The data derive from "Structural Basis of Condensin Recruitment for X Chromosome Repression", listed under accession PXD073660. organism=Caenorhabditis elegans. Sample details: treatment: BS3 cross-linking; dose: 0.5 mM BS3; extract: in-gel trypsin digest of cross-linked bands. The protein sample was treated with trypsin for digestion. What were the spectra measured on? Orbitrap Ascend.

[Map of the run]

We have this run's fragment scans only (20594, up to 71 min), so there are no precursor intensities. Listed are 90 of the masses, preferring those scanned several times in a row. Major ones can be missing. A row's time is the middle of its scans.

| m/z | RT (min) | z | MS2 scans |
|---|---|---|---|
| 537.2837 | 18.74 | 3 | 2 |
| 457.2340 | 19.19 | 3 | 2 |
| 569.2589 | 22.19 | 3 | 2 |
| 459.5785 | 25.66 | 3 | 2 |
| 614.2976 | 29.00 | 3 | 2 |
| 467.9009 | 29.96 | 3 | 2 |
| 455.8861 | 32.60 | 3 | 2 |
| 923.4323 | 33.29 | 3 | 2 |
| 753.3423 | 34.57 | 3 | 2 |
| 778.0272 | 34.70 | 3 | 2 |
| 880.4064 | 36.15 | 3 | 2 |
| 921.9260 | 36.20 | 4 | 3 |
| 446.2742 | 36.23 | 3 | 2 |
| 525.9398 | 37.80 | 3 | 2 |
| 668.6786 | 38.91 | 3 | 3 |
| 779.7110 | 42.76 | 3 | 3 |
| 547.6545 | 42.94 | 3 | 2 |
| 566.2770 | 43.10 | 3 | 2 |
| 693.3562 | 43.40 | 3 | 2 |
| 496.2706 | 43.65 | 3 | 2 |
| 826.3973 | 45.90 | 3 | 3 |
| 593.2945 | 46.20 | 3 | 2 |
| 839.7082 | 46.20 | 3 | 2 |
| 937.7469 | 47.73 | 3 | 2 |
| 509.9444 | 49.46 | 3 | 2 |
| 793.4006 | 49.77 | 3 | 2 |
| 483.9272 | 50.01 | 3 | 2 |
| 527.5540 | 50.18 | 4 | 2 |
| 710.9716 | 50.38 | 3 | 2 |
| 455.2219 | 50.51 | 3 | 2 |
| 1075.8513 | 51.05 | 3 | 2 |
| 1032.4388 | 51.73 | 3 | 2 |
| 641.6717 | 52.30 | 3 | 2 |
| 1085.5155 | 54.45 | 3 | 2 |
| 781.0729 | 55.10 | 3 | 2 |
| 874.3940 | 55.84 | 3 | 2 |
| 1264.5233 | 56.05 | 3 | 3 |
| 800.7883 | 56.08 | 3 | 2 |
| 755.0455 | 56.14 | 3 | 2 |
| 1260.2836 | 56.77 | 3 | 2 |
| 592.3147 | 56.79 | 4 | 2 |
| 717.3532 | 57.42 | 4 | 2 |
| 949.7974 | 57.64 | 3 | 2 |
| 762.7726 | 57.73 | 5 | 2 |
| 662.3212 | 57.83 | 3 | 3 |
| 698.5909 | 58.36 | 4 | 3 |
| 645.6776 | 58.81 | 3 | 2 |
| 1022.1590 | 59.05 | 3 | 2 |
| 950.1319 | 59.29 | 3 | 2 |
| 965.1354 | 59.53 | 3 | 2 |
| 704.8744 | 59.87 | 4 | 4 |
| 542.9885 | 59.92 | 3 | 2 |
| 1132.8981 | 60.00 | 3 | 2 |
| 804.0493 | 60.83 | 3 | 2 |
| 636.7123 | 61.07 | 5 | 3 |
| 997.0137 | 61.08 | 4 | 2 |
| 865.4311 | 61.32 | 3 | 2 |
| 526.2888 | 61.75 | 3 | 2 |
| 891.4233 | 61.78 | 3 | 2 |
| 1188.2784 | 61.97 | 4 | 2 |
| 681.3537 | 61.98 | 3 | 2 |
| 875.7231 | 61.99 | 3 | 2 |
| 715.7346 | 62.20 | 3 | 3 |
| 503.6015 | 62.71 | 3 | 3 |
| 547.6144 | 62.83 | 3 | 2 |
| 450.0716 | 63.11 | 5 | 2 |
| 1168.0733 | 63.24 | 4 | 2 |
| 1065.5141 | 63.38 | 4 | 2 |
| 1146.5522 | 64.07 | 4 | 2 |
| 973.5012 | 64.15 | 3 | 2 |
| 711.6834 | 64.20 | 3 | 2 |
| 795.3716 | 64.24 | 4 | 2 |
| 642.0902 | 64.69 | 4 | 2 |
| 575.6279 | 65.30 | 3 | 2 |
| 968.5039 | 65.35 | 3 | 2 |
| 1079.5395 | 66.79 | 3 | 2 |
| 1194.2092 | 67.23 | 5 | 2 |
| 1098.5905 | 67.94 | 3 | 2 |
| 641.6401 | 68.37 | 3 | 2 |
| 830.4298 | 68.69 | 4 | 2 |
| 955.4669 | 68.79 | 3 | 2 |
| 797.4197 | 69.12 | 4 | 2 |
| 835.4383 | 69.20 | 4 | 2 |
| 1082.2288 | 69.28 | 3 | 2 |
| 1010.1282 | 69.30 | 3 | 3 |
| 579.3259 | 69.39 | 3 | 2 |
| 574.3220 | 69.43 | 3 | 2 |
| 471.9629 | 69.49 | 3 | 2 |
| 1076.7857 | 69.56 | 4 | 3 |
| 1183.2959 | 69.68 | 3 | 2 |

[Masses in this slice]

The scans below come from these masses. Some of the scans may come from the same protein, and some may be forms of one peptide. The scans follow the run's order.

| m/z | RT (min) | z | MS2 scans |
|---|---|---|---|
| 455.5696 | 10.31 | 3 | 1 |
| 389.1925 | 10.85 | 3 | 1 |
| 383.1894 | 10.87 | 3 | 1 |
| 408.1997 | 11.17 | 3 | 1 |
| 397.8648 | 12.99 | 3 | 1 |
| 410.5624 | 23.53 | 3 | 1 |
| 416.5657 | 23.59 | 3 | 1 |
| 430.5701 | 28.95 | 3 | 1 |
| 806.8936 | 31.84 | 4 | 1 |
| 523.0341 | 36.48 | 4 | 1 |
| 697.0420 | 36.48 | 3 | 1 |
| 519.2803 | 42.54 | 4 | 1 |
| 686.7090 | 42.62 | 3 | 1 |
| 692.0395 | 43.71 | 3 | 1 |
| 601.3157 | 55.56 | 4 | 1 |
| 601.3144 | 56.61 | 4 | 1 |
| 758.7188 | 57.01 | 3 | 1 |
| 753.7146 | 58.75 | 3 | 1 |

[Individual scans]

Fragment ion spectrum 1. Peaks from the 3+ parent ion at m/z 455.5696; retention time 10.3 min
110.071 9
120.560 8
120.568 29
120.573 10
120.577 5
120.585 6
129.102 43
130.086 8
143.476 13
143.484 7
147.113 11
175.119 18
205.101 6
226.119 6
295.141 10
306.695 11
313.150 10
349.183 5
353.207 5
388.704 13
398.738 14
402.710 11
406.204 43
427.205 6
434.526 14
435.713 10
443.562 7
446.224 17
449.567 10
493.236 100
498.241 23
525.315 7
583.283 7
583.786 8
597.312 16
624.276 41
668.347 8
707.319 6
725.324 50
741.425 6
Likeliest peptide: AKKNPTTMSGSSR
Conf.: secure
Not ruled out: n/a
From: Condensin complex subunit 1 (dpy-28, Q9U2M1)
Fragment annotation:
m/z 175.119: y1
m/z 349.183: y3
m/z 406.204: y4
m/z 493.236: y5
m/z 624.276: y6
m/z 725.324: y7
m/z 583.283: y11^2
m/z 741.425: b7
m/z 707.319: y7-H2O
m/z 449.567: precursor-H2O^3
m/z 295.141: int. NPT-H2O
m/z 313.150: int. NPT
m/z 583.786: y11^2 13C

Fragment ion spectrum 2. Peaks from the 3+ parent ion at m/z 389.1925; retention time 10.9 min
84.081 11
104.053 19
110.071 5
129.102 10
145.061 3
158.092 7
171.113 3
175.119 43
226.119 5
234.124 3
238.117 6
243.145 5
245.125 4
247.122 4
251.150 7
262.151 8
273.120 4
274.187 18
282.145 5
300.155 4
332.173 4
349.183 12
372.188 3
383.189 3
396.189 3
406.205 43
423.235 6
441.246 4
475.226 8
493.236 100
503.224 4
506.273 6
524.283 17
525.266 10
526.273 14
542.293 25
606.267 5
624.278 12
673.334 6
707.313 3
Against scan 1, this peptide measures about 199.13 Da lighter. Recurring here: scan 1's y1, y3, y4, y5 and y6. Shifted by that mass: scan 1's b7 to 542.293 (b5 here).
Likeliest peptide: KNPTTMSGSSR
Conf.: secure
Not ruled out: n/a
From: Condensin complex subunit 1 (dpy-28, Q9U2M1)
Fragment annotation:
m/z 175.119: y1
m/z 262.151: y2
m/z 349.183: y3
m/z 406.205: y4
m/z 493.236: y5
m/z 247.122: y5^2
m/z 624.278: y6
m/z 243.145: b2
m/z 441.246: b4
m/z 542.293: b5
m/z 673.334: b6
m/z 158.092: y1-NH3
m/z 245.125: y2-NH3
m/z 475.226: y5-H2O
m/z 238.117: y5-H2O^2
m/z 606.267: y6-H2O
m/z 707.313: y7-H2O
m/z 226.119: b2-NH3
m/z 423.235: b4-H2O
m/z 524.283: b5-H2O
m/z 525.266: b5-NH3
m/z 383.189: precursor-H2O^3
m/z 145.061: int. SG
m/z 282.145: int. PTT-H2O
m/z 300.155: int. PTT
m/z 84.081: imm. K-NH3
m/z 104.053: imm. M

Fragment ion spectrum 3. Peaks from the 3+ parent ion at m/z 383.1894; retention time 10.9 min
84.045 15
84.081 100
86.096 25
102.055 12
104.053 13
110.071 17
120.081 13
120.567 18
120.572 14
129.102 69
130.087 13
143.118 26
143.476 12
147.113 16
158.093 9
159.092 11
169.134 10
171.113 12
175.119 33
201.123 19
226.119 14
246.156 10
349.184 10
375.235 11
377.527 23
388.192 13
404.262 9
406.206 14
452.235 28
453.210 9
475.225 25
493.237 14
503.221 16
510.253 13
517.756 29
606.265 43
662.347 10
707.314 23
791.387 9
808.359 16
Against scan 2, this peptide measures about 18.01 Da lighter. Recurring here: scan 2's y1, y3 and y4. Moved by the same mass: that scan's y5 to 475.225, y6 to 606.265.
Likeliest peptide: KNPTTMS(-18.01)GSSR
Conf.: favoured
Not ruled out: KNPTT(-18.01)MSGSSR, outside chance
From: Condensin complex subunit 1 (dpy-28, Q9U2M1), if the peptide is right
Fragment annotation for the first candidate:
m/z 175.119: y1
m/z 349.184: y3
m/z 406.206: y4
m/z 475.225: y5
m/z 606.265: y6
m/z 707.314: y7
m/z 808.359: y8
m/z 453.210: y9^2
m/z 158.093: y1-NH3
m/z 388.192: y4-H2O
m/z 226.119: b2-NH3
m/z 84.081: imm. K-NH3
m/z 104.053: imm. M

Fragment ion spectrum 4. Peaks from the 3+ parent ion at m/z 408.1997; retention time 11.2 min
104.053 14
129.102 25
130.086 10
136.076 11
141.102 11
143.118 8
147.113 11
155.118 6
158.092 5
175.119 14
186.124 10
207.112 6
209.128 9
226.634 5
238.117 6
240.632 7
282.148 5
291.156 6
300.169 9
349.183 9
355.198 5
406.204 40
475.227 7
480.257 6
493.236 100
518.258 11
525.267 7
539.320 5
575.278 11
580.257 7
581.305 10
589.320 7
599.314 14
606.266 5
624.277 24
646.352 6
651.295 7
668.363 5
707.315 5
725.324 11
Compared with scan 2, the neutral mass is about 57.02 Da heavier. Recurring here: that scan's y1, y3, y4, y5 and y6. Moved by the same mass: scan 2's b2 to 300.169, b5 to 599.314.
Likeliest peptide: (+57.02)-KNPTTMSGSSR
Conf.: uncertain
Not ruled out: K(+57.02)NPTTMSGSSR, outside chance
From: Condensin complex subunit 1 (dpy-28, Q9U2M1)
Fragment annotation for the first candidate:
m/z 175.119: y1
m/z 349.183: y3
m/z 406.204: y4
m/z 493.236: y5
m/z 624.277: y6
m/z 725.324: y7
m/z 186.124: b1
m/z 300.169: b2
m/z 599.314: b5
m/z 158.092: y1-NH3
m/z 475.227: y5-H2O
m/z 238.117: y5-H2O^2
m/z 606.266: y6-H2O
m/z 707.315: y7-H2O
m/z 480.257: b4-H2O
m/z 240.632: b4-H2O^2
m/z 581.305: b5-H2O
m/z 291.156: b5-H2O^2
m/z 104.053: imm. M

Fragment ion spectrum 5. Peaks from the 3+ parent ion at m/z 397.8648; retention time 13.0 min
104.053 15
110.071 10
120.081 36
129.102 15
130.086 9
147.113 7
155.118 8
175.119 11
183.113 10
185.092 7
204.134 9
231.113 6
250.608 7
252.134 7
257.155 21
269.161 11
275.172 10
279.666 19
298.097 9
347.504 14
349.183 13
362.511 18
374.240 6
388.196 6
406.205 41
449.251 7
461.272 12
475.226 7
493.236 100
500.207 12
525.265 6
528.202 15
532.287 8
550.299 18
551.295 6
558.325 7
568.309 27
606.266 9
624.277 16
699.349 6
Relative to scan 2, this peptide measures about 26.02 Da heavier. The peaks in common include scan 2's y1, y3, y4, y5 and y6. Moved by the same mass: scan 2's b2 to 269.161, b5 to 568.309, b6 to 699.349.
Likeliest peptide: (+26.02)-KNPTTMSGSSR
Conf.: favoured
Not ruled out: n/a
From: Condensin complex subunit 1 (dpy-28, Q9U2M1), if the peptide is right
Fragment annotation:
m/z 175.119: y1
m/z 349.183: y3
m/z 406.205: y4
m/z 493.236: y5
m/z 624.277: y6
m/z 155.118: b1
m/z 269.161: b2
m/z 568.309: b5
m/z 699.349: b6
m/z 388.196: y4-H2O
m/z 475.226: y5-H2O
m/z 606.266: y6-H2O
m/z 252.134: b2-NH3
m/z 449.251: b4-H2O
m/z 550.299: b5-H2O
m/z 104.053: imm. M

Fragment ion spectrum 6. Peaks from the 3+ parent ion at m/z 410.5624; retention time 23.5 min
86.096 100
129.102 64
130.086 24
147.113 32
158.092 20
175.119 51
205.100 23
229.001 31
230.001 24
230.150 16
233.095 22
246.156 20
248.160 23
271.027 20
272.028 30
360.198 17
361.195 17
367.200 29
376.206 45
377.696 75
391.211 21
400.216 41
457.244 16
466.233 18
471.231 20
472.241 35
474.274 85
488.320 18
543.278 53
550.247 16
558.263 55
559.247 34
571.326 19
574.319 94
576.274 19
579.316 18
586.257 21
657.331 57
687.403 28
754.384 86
Likeliest peptide: KEDVAIGS(-18.01)SITK
Conf.: outside chance
Not ruled out: KEDVAIGSS(-18.01)ITK, outside chance
From: Condensin complex subunit 1 (dpy-28, Q9U2M1), if the peptide is right
Fragment annotation for the first candidate:
m/z 147.113: y1
m/z 248.160: y2
m/z 574.319: y6
m/z 687.403: y7
m/z 472.241: b4
m/z 543.278: b5
m/z 129.102: y1-H2O
m/z 130.086: y1-NH3
m/z 230.150: a2
m/z 86.096: imm. L/I

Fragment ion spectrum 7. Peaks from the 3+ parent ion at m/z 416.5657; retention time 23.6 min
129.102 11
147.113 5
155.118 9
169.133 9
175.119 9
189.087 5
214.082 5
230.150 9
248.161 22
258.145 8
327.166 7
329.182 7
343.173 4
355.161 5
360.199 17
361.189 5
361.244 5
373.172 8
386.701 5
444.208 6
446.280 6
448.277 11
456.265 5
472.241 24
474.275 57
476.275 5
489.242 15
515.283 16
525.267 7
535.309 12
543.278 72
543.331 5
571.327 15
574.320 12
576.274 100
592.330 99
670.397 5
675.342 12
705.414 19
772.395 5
Likeliest peptide: KEDVAIGSSITK
Conf.: secure
Not ruled out: n/a
From: Condensin complex subunit 1 (dpy-28, Q9U2M1)
Fragment annotation:
m/z 147.113: y1
m/z 248.161: y2
m/z 361.244: y3
m/z 448.277: y4
m/z 535.309: y5
m/z 592.330: y6
m/z 705.414: y7
m/z 258.145: b2
m/z 373.172: b3
m/z 472.241: b4
m/z 543.278: b5
m/z 129.102: y1-H2O
m/z 574.320: y6-H2O
m/z 355.161: b3-H2O
m/z 525.267: b5-H2O
m/z 230.150: a2
m/z 515.283: a5
m/z 329.182: int. AIGS
Another precursor seems to contribute: KTMIPVSENAR [z=3] - y1 175.119, y3 360.199, b3 361.189, b4 474.275, y4 489.242, b5 571.327, y5 576.274, b6 670.397, y6 675.342, y7 772.395

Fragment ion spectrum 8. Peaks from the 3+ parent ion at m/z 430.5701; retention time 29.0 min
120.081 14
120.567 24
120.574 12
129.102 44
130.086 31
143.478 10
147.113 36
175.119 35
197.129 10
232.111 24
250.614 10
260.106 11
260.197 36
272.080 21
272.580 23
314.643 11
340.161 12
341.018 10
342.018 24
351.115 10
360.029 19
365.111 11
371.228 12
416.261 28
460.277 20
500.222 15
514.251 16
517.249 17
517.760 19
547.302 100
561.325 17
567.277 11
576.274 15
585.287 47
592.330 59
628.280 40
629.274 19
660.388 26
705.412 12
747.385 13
Likeliest peptide: unidentified

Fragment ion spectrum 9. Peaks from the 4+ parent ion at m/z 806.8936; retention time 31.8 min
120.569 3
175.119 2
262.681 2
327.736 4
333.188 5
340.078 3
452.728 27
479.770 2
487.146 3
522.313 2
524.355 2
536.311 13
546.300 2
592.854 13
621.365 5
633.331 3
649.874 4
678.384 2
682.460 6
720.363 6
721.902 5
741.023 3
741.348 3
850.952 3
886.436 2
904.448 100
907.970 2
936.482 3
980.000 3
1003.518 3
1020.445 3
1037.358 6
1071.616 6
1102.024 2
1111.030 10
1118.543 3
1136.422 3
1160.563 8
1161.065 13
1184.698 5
Likeliest peptide: none found

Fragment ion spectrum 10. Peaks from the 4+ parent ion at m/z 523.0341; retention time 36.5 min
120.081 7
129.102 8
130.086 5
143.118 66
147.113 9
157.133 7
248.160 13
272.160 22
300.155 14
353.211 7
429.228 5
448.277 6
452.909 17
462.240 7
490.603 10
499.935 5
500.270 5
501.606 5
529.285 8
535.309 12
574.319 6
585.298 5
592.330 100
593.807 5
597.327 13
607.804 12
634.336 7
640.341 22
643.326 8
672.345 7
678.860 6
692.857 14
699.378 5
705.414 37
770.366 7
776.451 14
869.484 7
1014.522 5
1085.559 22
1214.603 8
Against scan 7, the neutral mass is about 841.43 Da heavier. The peaks in common include that scan's y1, y2, y4, y5, y6 and y7. Shifted by that mass: scan 7's b3 to 1214.603 (b10 here).
Likeliest peptide: (+57.02)-IESEGLRKEDVAIGSSITK
Conf.: favoured
Not ruled out: IE(+57.02)SEGLRKEDVAIGSSITK, outside chance
From: Condensin complex subunit 1 (dpy-28, Q9U2M1)
Fragment annotation for the first candidate:
m/z 147.113: y1
m/z 248.160: y2
m/z 448.277: y4
m/z 535.309: y5
m/z 592.330: y6
m/z 705.414: y7
m/z 353.211: y7^2
m/z 776.451: y8
m/z 597.327: y17^3
m/z 640.341: y18^3
m/z 300.155: b2
m/z 1214.603: b10
m/z 607.804: b10^2
m/z 692.857: b12^2
m/z 462.240: b12^3
m/z 499.935: b13^3
m/z 129.102: y1-H2O
m/z 130.086: y1-NH3
m/z 574.319: y6-H2O
m/z 143.118: a1
m/z 272.160: a2
m/z 500.270: b13^3 13C

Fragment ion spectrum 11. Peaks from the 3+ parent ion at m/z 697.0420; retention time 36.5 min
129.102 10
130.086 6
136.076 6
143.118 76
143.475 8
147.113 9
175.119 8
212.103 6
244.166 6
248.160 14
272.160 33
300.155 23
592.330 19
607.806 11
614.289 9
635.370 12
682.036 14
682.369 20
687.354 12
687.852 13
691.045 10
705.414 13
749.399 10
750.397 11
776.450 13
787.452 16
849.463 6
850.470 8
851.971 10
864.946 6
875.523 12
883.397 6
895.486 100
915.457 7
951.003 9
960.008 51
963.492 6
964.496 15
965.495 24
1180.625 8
Relative to scan 7, the neutral mass is about 841.43 Da heavier. Shared peaks include scan 7's y1, y2, y6 and y7.
Likeliest peptide: (+57.02)-IESEGLRKEDVAIGSSITK
Conf.: favoured
Not ruled out: IE(+57.02)SEGLRKEDVAIGSSITK, outside chance
From: Condensin complex subunit 1 (dpy-28, Q9U2M1), if the peptide is right
Fragment annotation for the first candidate:
m/z 147.113: y1
m/z 248.160: y2
m/z 592.330: y6
m/z 705.414: y7
m/z 776.450: y8
m/z 875.523: y9
m/z 787.452: y15^2
m/z 851.971: y16^2
m/z 895.486: y17^2
m/z 960.008: y18^2
m/z 300.155: b2
m/z 607.806: b10^2
m/z 749.399: b13^2
m/z 864.946: b16^2
m/z 129.102: y1-H2O
m/z 130.086: y1-NH3
m/z 951.003: y18-H2O^2
m/z 963.492: b18-NH3^2
m/z 143.118: a1
m/z 272.160: a2
m/z 691.045: precursor-H2O^3

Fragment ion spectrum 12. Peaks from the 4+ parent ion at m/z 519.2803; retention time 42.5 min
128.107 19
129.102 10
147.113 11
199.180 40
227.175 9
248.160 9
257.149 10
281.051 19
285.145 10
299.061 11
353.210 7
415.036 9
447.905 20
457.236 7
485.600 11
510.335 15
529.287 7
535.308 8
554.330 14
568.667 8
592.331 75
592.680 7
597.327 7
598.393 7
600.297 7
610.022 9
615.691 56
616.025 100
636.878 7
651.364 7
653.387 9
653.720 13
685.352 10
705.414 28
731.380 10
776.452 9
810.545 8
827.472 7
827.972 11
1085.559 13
Likeliest peptide: (+42.01)-IESEGLRKEDVAIGSSITK
Conf.: outside chance
Not ruled out: n/a
From: Condensin complex subunit 1 (dpy-28, Q9U2M1), if the peptide is right
Fragment annotation:
m/z 147.113: y1
m/z 248.160: y2
m/z 535.308: y5
m/z 592.331: y6
m/z 705.414: y7
m/z 353.210: y7^2
m/z 776.452: y8
m/z 597.327: y17^3
m/z 285.145: b2
m/z 600.297: b10^2
m/z 685.352: b12^2
m/z 457.236: b12^3
m/z 129.102: y1-H2O
m/z 128.107: a1
m/z 257.149: a2

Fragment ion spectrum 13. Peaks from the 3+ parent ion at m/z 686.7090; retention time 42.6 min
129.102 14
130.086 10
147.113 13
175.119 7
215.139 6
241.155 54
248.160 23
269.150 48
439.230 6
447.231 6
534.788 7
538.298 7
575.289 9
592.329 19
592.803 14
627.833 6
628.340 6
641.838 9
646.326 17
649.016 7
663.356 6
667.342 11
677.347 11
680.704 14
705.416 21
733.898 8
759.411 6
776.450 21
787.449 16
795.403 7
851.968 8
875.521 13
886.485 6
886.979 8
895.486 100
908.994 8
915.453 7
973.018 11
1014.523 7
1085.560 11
Relative to scan 7, the neutral mass is about 810.43 Da heavier. The peaks in common include scan 7's y1, y2, y6 and y7.
Likeliest peptide: (+26.02)-IESEGLRKEDVAIGSSITK
Conf.: uncertain
Not ruled out: n/a
From: Condensin complex subunit 1 (dpy-28, Q9U2M1), if the peptide is right
Fragment annotation:
m/z 147.113: y1
m/z 248.160: y2
m/z 592.329: y6
m/z 705.416: y7
m/z 776.450: y8
m/z 875.521: y9
m/z 787.449: y15^2
m/z 851.968: y16^2
m/z 895.486: y17^2
m/z 269.150: b2
m/z 534.788: b9^2
m/z 641.838: b11^2
m/z 677.347: b12^2
m/z 733.898: b13^2
m/z 129.102: y1-H2O
m/z 130.086: y1-NH3
m/z 886.485: y17-H2O^2
m/z 886.979: y17-NH3^2
m/z 241.155: a2
m/z 680.704: precursor-H2O^3
m/z 215.139: int. IT

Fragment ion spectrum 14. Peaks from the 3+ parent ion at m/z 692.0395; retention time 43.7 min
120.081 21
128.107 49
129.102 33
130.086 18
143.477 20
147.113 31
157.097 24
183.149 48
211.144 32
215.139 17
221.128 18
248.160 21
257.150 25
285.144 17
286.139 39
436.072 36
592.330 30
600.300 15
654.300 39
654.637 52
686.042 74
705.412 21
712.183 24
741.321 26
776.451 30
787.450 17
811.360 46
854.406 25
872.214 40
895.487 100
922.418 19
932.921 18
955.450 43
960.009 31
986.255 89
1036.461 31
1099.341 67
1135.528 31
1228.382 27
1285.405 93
Against scan 7, this peptide measures about 826.42 Da heavier. Shared peaks include that scan's y1, y2, y6 and y7.
Likeliest peptide: (+42.01)-IESEGLRKEDVAIGSSITK
Conf.: probable
Not ruled out: n/a
From: Condensin complex subunit 1 (dpy-28, Q9U2M1)
Fragment annotation:
m/z 147.113: y1
m/z 248.160: y2
m/z 592.330: y6
m/z 705.412: y7
m/z 776.451: y8
m/z 787.450: y15^2
m/z 895.487: y17^2
m/z 960.009: y18^2
m/z 285.144: b2
m/z 600.300: b10^2
m/z 129.102: y1-H2O
m/z 130.086: y1-NH3
m/z 128.107: a1
m/z 257.150: a2
m/z 686.042: precursor-H2O^3
m/z 286.139: int. DVA

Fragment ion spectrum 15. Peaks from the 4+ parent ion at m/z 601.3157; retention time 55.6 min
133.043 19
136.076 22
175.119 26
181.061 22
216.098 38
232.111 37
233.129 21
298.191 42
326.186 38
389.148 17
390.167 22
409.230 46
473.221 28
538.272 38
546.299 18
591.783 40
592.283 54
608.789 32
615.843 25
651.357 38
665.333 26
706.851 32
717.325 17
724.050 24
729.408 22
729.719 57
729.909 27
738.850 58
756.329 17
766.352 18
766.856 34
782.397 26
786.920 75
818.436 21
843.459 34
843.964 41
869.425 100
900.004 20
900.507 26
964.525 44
Likeliest peptide: SQC(+57.02)VELIDNINK(+57.02)IESEGLRK
Conf.: outside chance
Not ruled out: n/a
From: Condensin complex subunit 1 (dpy-28, Q9U2M1), if the peptide is right
Fragment annotation:
m/z 818.436: y7
m/z 615.843: y10^2
m/z 729.408: y12^2
m/z 786.920: y13^2
m/z 843.459: y14^2
m/z 900.004: y15^2
m/z 964.525: y16^2
m/z 729.719: y18^3
m/z 216.098: b2
m/z 717.325: b6
m/z 389.148: int. C(+57.02)VE
m/z 133.043: imm. C(cam)
m/z 729.909: y12^2 13C
m/z 843.964: y14^2 13C
m/z 900.507: y15^2 13C

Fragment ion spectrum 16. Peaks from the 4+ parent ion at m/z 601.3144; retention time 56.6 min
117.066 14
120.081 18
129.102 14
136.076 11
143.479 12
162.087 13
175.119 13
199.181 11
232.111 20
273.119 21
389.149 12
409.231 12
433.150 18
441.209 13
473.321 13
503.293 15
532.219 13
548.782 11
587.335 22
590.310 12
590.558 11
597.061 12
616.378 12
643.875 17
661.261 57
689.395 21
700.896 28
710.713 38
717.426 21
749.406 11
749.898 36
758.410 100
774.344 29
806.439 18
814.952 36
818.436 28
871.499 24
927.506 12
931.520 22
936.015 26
Likeliest peptide: (+57.02)-SQC(+57.02)VELIDNINKIESEGLRK
Conf.: favoured
Not ruled out: n/a
From: Condensin complex subunit 1 (dpy-28, Q9U2M1), if the peptide is right
Fragment annotation:
m/z 473.321: y4
m/z 689.395: y6
m/z 818.436: y7
m/z 931.520: y8
m/z 587.335: y10^2
m/z 643.875: y11^2
m/z 700.896: y12^2
m/z 758.410: y13^2
m/z 814.952: y14^2
m/z 871.499: y15^2
m/z 936.015: y16^2
m/z 710.713: y18^3
m/z 273.119: b2
m/z 433.150: b3
m/z 532.219: b4
m/z 661.261: b5
m/z 774.344: b6
m/z 129.102: y1-H2O
m/z 749.406: y13-H2O^2
m/z 749.898: y13-NH3^2
m/z 806.439: y14-NH3^2
m/z 927.506: y16-NH3^2
m/z 117.066: a1
m/z 597.061: precursor-NH3^4
m/z 389.149: int. C(+57.02)VE

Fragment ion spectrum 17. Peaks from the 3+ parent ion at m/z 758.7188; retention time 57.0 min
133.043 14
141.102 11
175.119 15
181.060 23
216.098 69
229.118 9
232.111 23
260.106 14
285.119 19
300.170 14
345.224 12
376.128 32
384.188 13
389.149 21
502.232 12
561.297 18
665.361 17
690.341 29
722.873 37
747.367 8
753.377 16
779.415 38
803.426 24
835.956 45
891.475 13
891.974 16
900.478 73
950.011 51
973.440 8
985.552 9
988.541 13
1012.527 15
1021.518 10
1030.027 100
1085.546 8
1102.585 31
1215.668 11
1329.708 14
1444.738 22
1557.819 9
Likeliest peptide: SQC(+57.02)VELIDNINK(+57.02)IESEGLR
Conf.: probable
Not ruled out: n/a
From: Condensin complex subunit 1 (dpy-28, Q9U2M1)
Fragment annotation:
m/z 175.119: y1
m/z 345.224: y3
m/z 561.297: y5
m/z 690.341: y6
m/z 803.426: y7
m/z 988.541: y8
m/z 1102.585: y9
m/z 1215.668: y10
m/z 1329.708: y11
m/z 665.361: y11^2
m/z 1444.738: y12
m/z 722.873: y12^2
m/z 1557.819: y13
m/z 779.415: y13^2
m/z 835.956: y14^2
m/z 900.478: y15^2
m/z 950.011: y16^2
m/z 1030.027: y17^2
m/z 216.098: b2
m/z 376.128: b3
m/z 891.475: y15-H2O^2
m/z 1021.518: y17-NH3^2
m/z 229.118: int. VE
m/z 232.111: int. C(+57.02)V-CO
m/z 260.106: int. C(+57.02)V
m/z 389.149: int. C(+57.02)VE
m/z 502.232: int. C(+57.02)VEL
m/z 133.043: imm. C(cam)
m/z 891.974: y15-H2O^2 13C

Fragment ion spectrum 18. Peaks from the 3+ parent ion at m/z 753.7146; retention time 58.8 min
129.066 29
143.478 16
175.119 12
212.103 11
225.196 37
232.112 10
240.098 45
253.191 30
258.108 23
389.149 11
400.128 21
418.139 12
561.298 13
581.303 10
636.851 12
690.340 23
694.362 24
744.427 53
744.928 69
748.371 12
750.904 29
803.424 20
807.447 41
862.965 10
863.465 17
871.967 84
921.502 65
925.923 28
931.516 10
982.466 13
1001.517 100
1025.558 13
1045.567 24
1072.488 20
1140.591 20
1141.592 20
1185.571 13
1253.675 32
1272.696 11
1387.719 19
Compared with scan 17, this peptide measures about 15.01 Da lighter. Recurring here: scan 17's y1, y5, y6 and y7.
Likeliest peptide: (+42.01)-SQC(+57.02)VELIDNINKIESEGLR
Conf.: favoured
Not ruled out: n/a
From: Condensin complex subunit 1 (dpy-28, Q9U2M1), if the peptide is right
Fragment annotation:
m/z 175.119: y1
m/z 561.298: y5
m/z 690.340: y6
m/z 803.424: y7
m/z 931.516: y8
m/z 1045.567: y9
m/z 1272.696: y11
m/z 636.851: y11^2
m/z 1387.719: y12
m/z 694.362: y12^2
m/z 750.904: y13^2
m/z 807.447: y14^2
m/z 871.967: y15^2
m/z 921.502: y16^2
m/z 1001.517: y17^2
m/z 258.108: b2
m/z 418.139: b3
m/z 862.965: y15-H2O^2
m/z 240.098: b2-H2O
m/z 400.128: b3-H2O
m/z 389.149: int. C(+57.02)VE
m/z 863.465: y15-H2O^2 13C

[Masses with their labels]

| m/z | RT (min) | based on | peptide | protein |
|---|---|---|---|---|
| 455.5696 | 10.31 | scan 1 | AKKNPTTMSGSSR | dpy-28 |
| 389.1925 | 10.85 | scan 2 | KNPTTMSGSSR | dpy-28 |
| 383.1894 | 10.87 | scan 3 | KNPTTMS(-18.01)GSSR (uncertain) | dpy-28, if the peptide is right |
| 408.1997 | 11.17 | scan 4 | (+57.02)-KNPTTMSGSSR (site uncertain) | dpy-28 |
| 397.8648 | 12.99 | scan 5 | (+26.02)-KNPTTMSGSSR (uncertain) | dpy-28, if the peptide is right |
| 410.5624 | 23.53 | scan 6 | KEDVAIGS(-18.01)SITK (only a guess) | dpy-28, if the peptide is right |
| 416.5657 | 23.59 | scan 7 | KEDVAIGSSITK | dpy-28 |
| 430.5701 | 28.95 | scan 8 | no label | - |
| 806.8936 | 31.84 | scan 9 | no label | - |
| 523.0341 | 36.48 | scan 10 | (+57.02)-IESEGLRKEDVAIGSSITK (site uncertain) | dpy-28 |
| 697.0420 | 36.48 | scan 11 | (+57.02)-IESEGLRKEDVAIGSSITK (uncertain) | dpy-28, if the peptide is right |
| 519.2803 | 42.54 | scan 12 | (+42.01)-IESEGLRKEDVAIGSSITK (only a guess) | dpy-28, if the peptide is right |
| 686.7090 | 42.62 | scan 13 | (+26.02)-IESEGLRKEDVAIGSSITK (uncertain) | dpy-28, if the peptide is right |
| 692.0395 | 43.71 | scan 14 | (+42.01)-IESEGLRKEDVAIGSSITK | dpy-28 |
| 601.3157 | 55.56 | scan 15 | SQC(+57.02)VELIDNINK(+57.02)IESEGLRK (only a guess) | dpy-28, if the peptide is right |
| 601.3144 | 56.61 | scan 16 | (+57.02)-SQC(+57.02)VELIDNINKIESEGLRK (uncertain) | dpy-28, if the peptide is right |
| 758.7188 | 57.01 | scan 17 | SQC(+57.02)VELIDNINK(+57.02)IESEGLR | dpy-28 |
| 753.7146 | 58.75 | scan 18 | (+42.01)-SQC(+57.02)VELIDNINKIESEGLR (uncertain) | dpy-28, if the peptide is right |

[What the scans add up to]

- Scans 1, 2, 4, 7, 10, 14 and 17: 5 peptides of Condensin complex subunit 1 (dpy-28, Q9U2M1). These scans cover residues 1393-1423 and 1428-1440 of its 1499 residues. Scans 3, 5, 6, 11, 12, 13, 15, 16 and 18 may belong here too.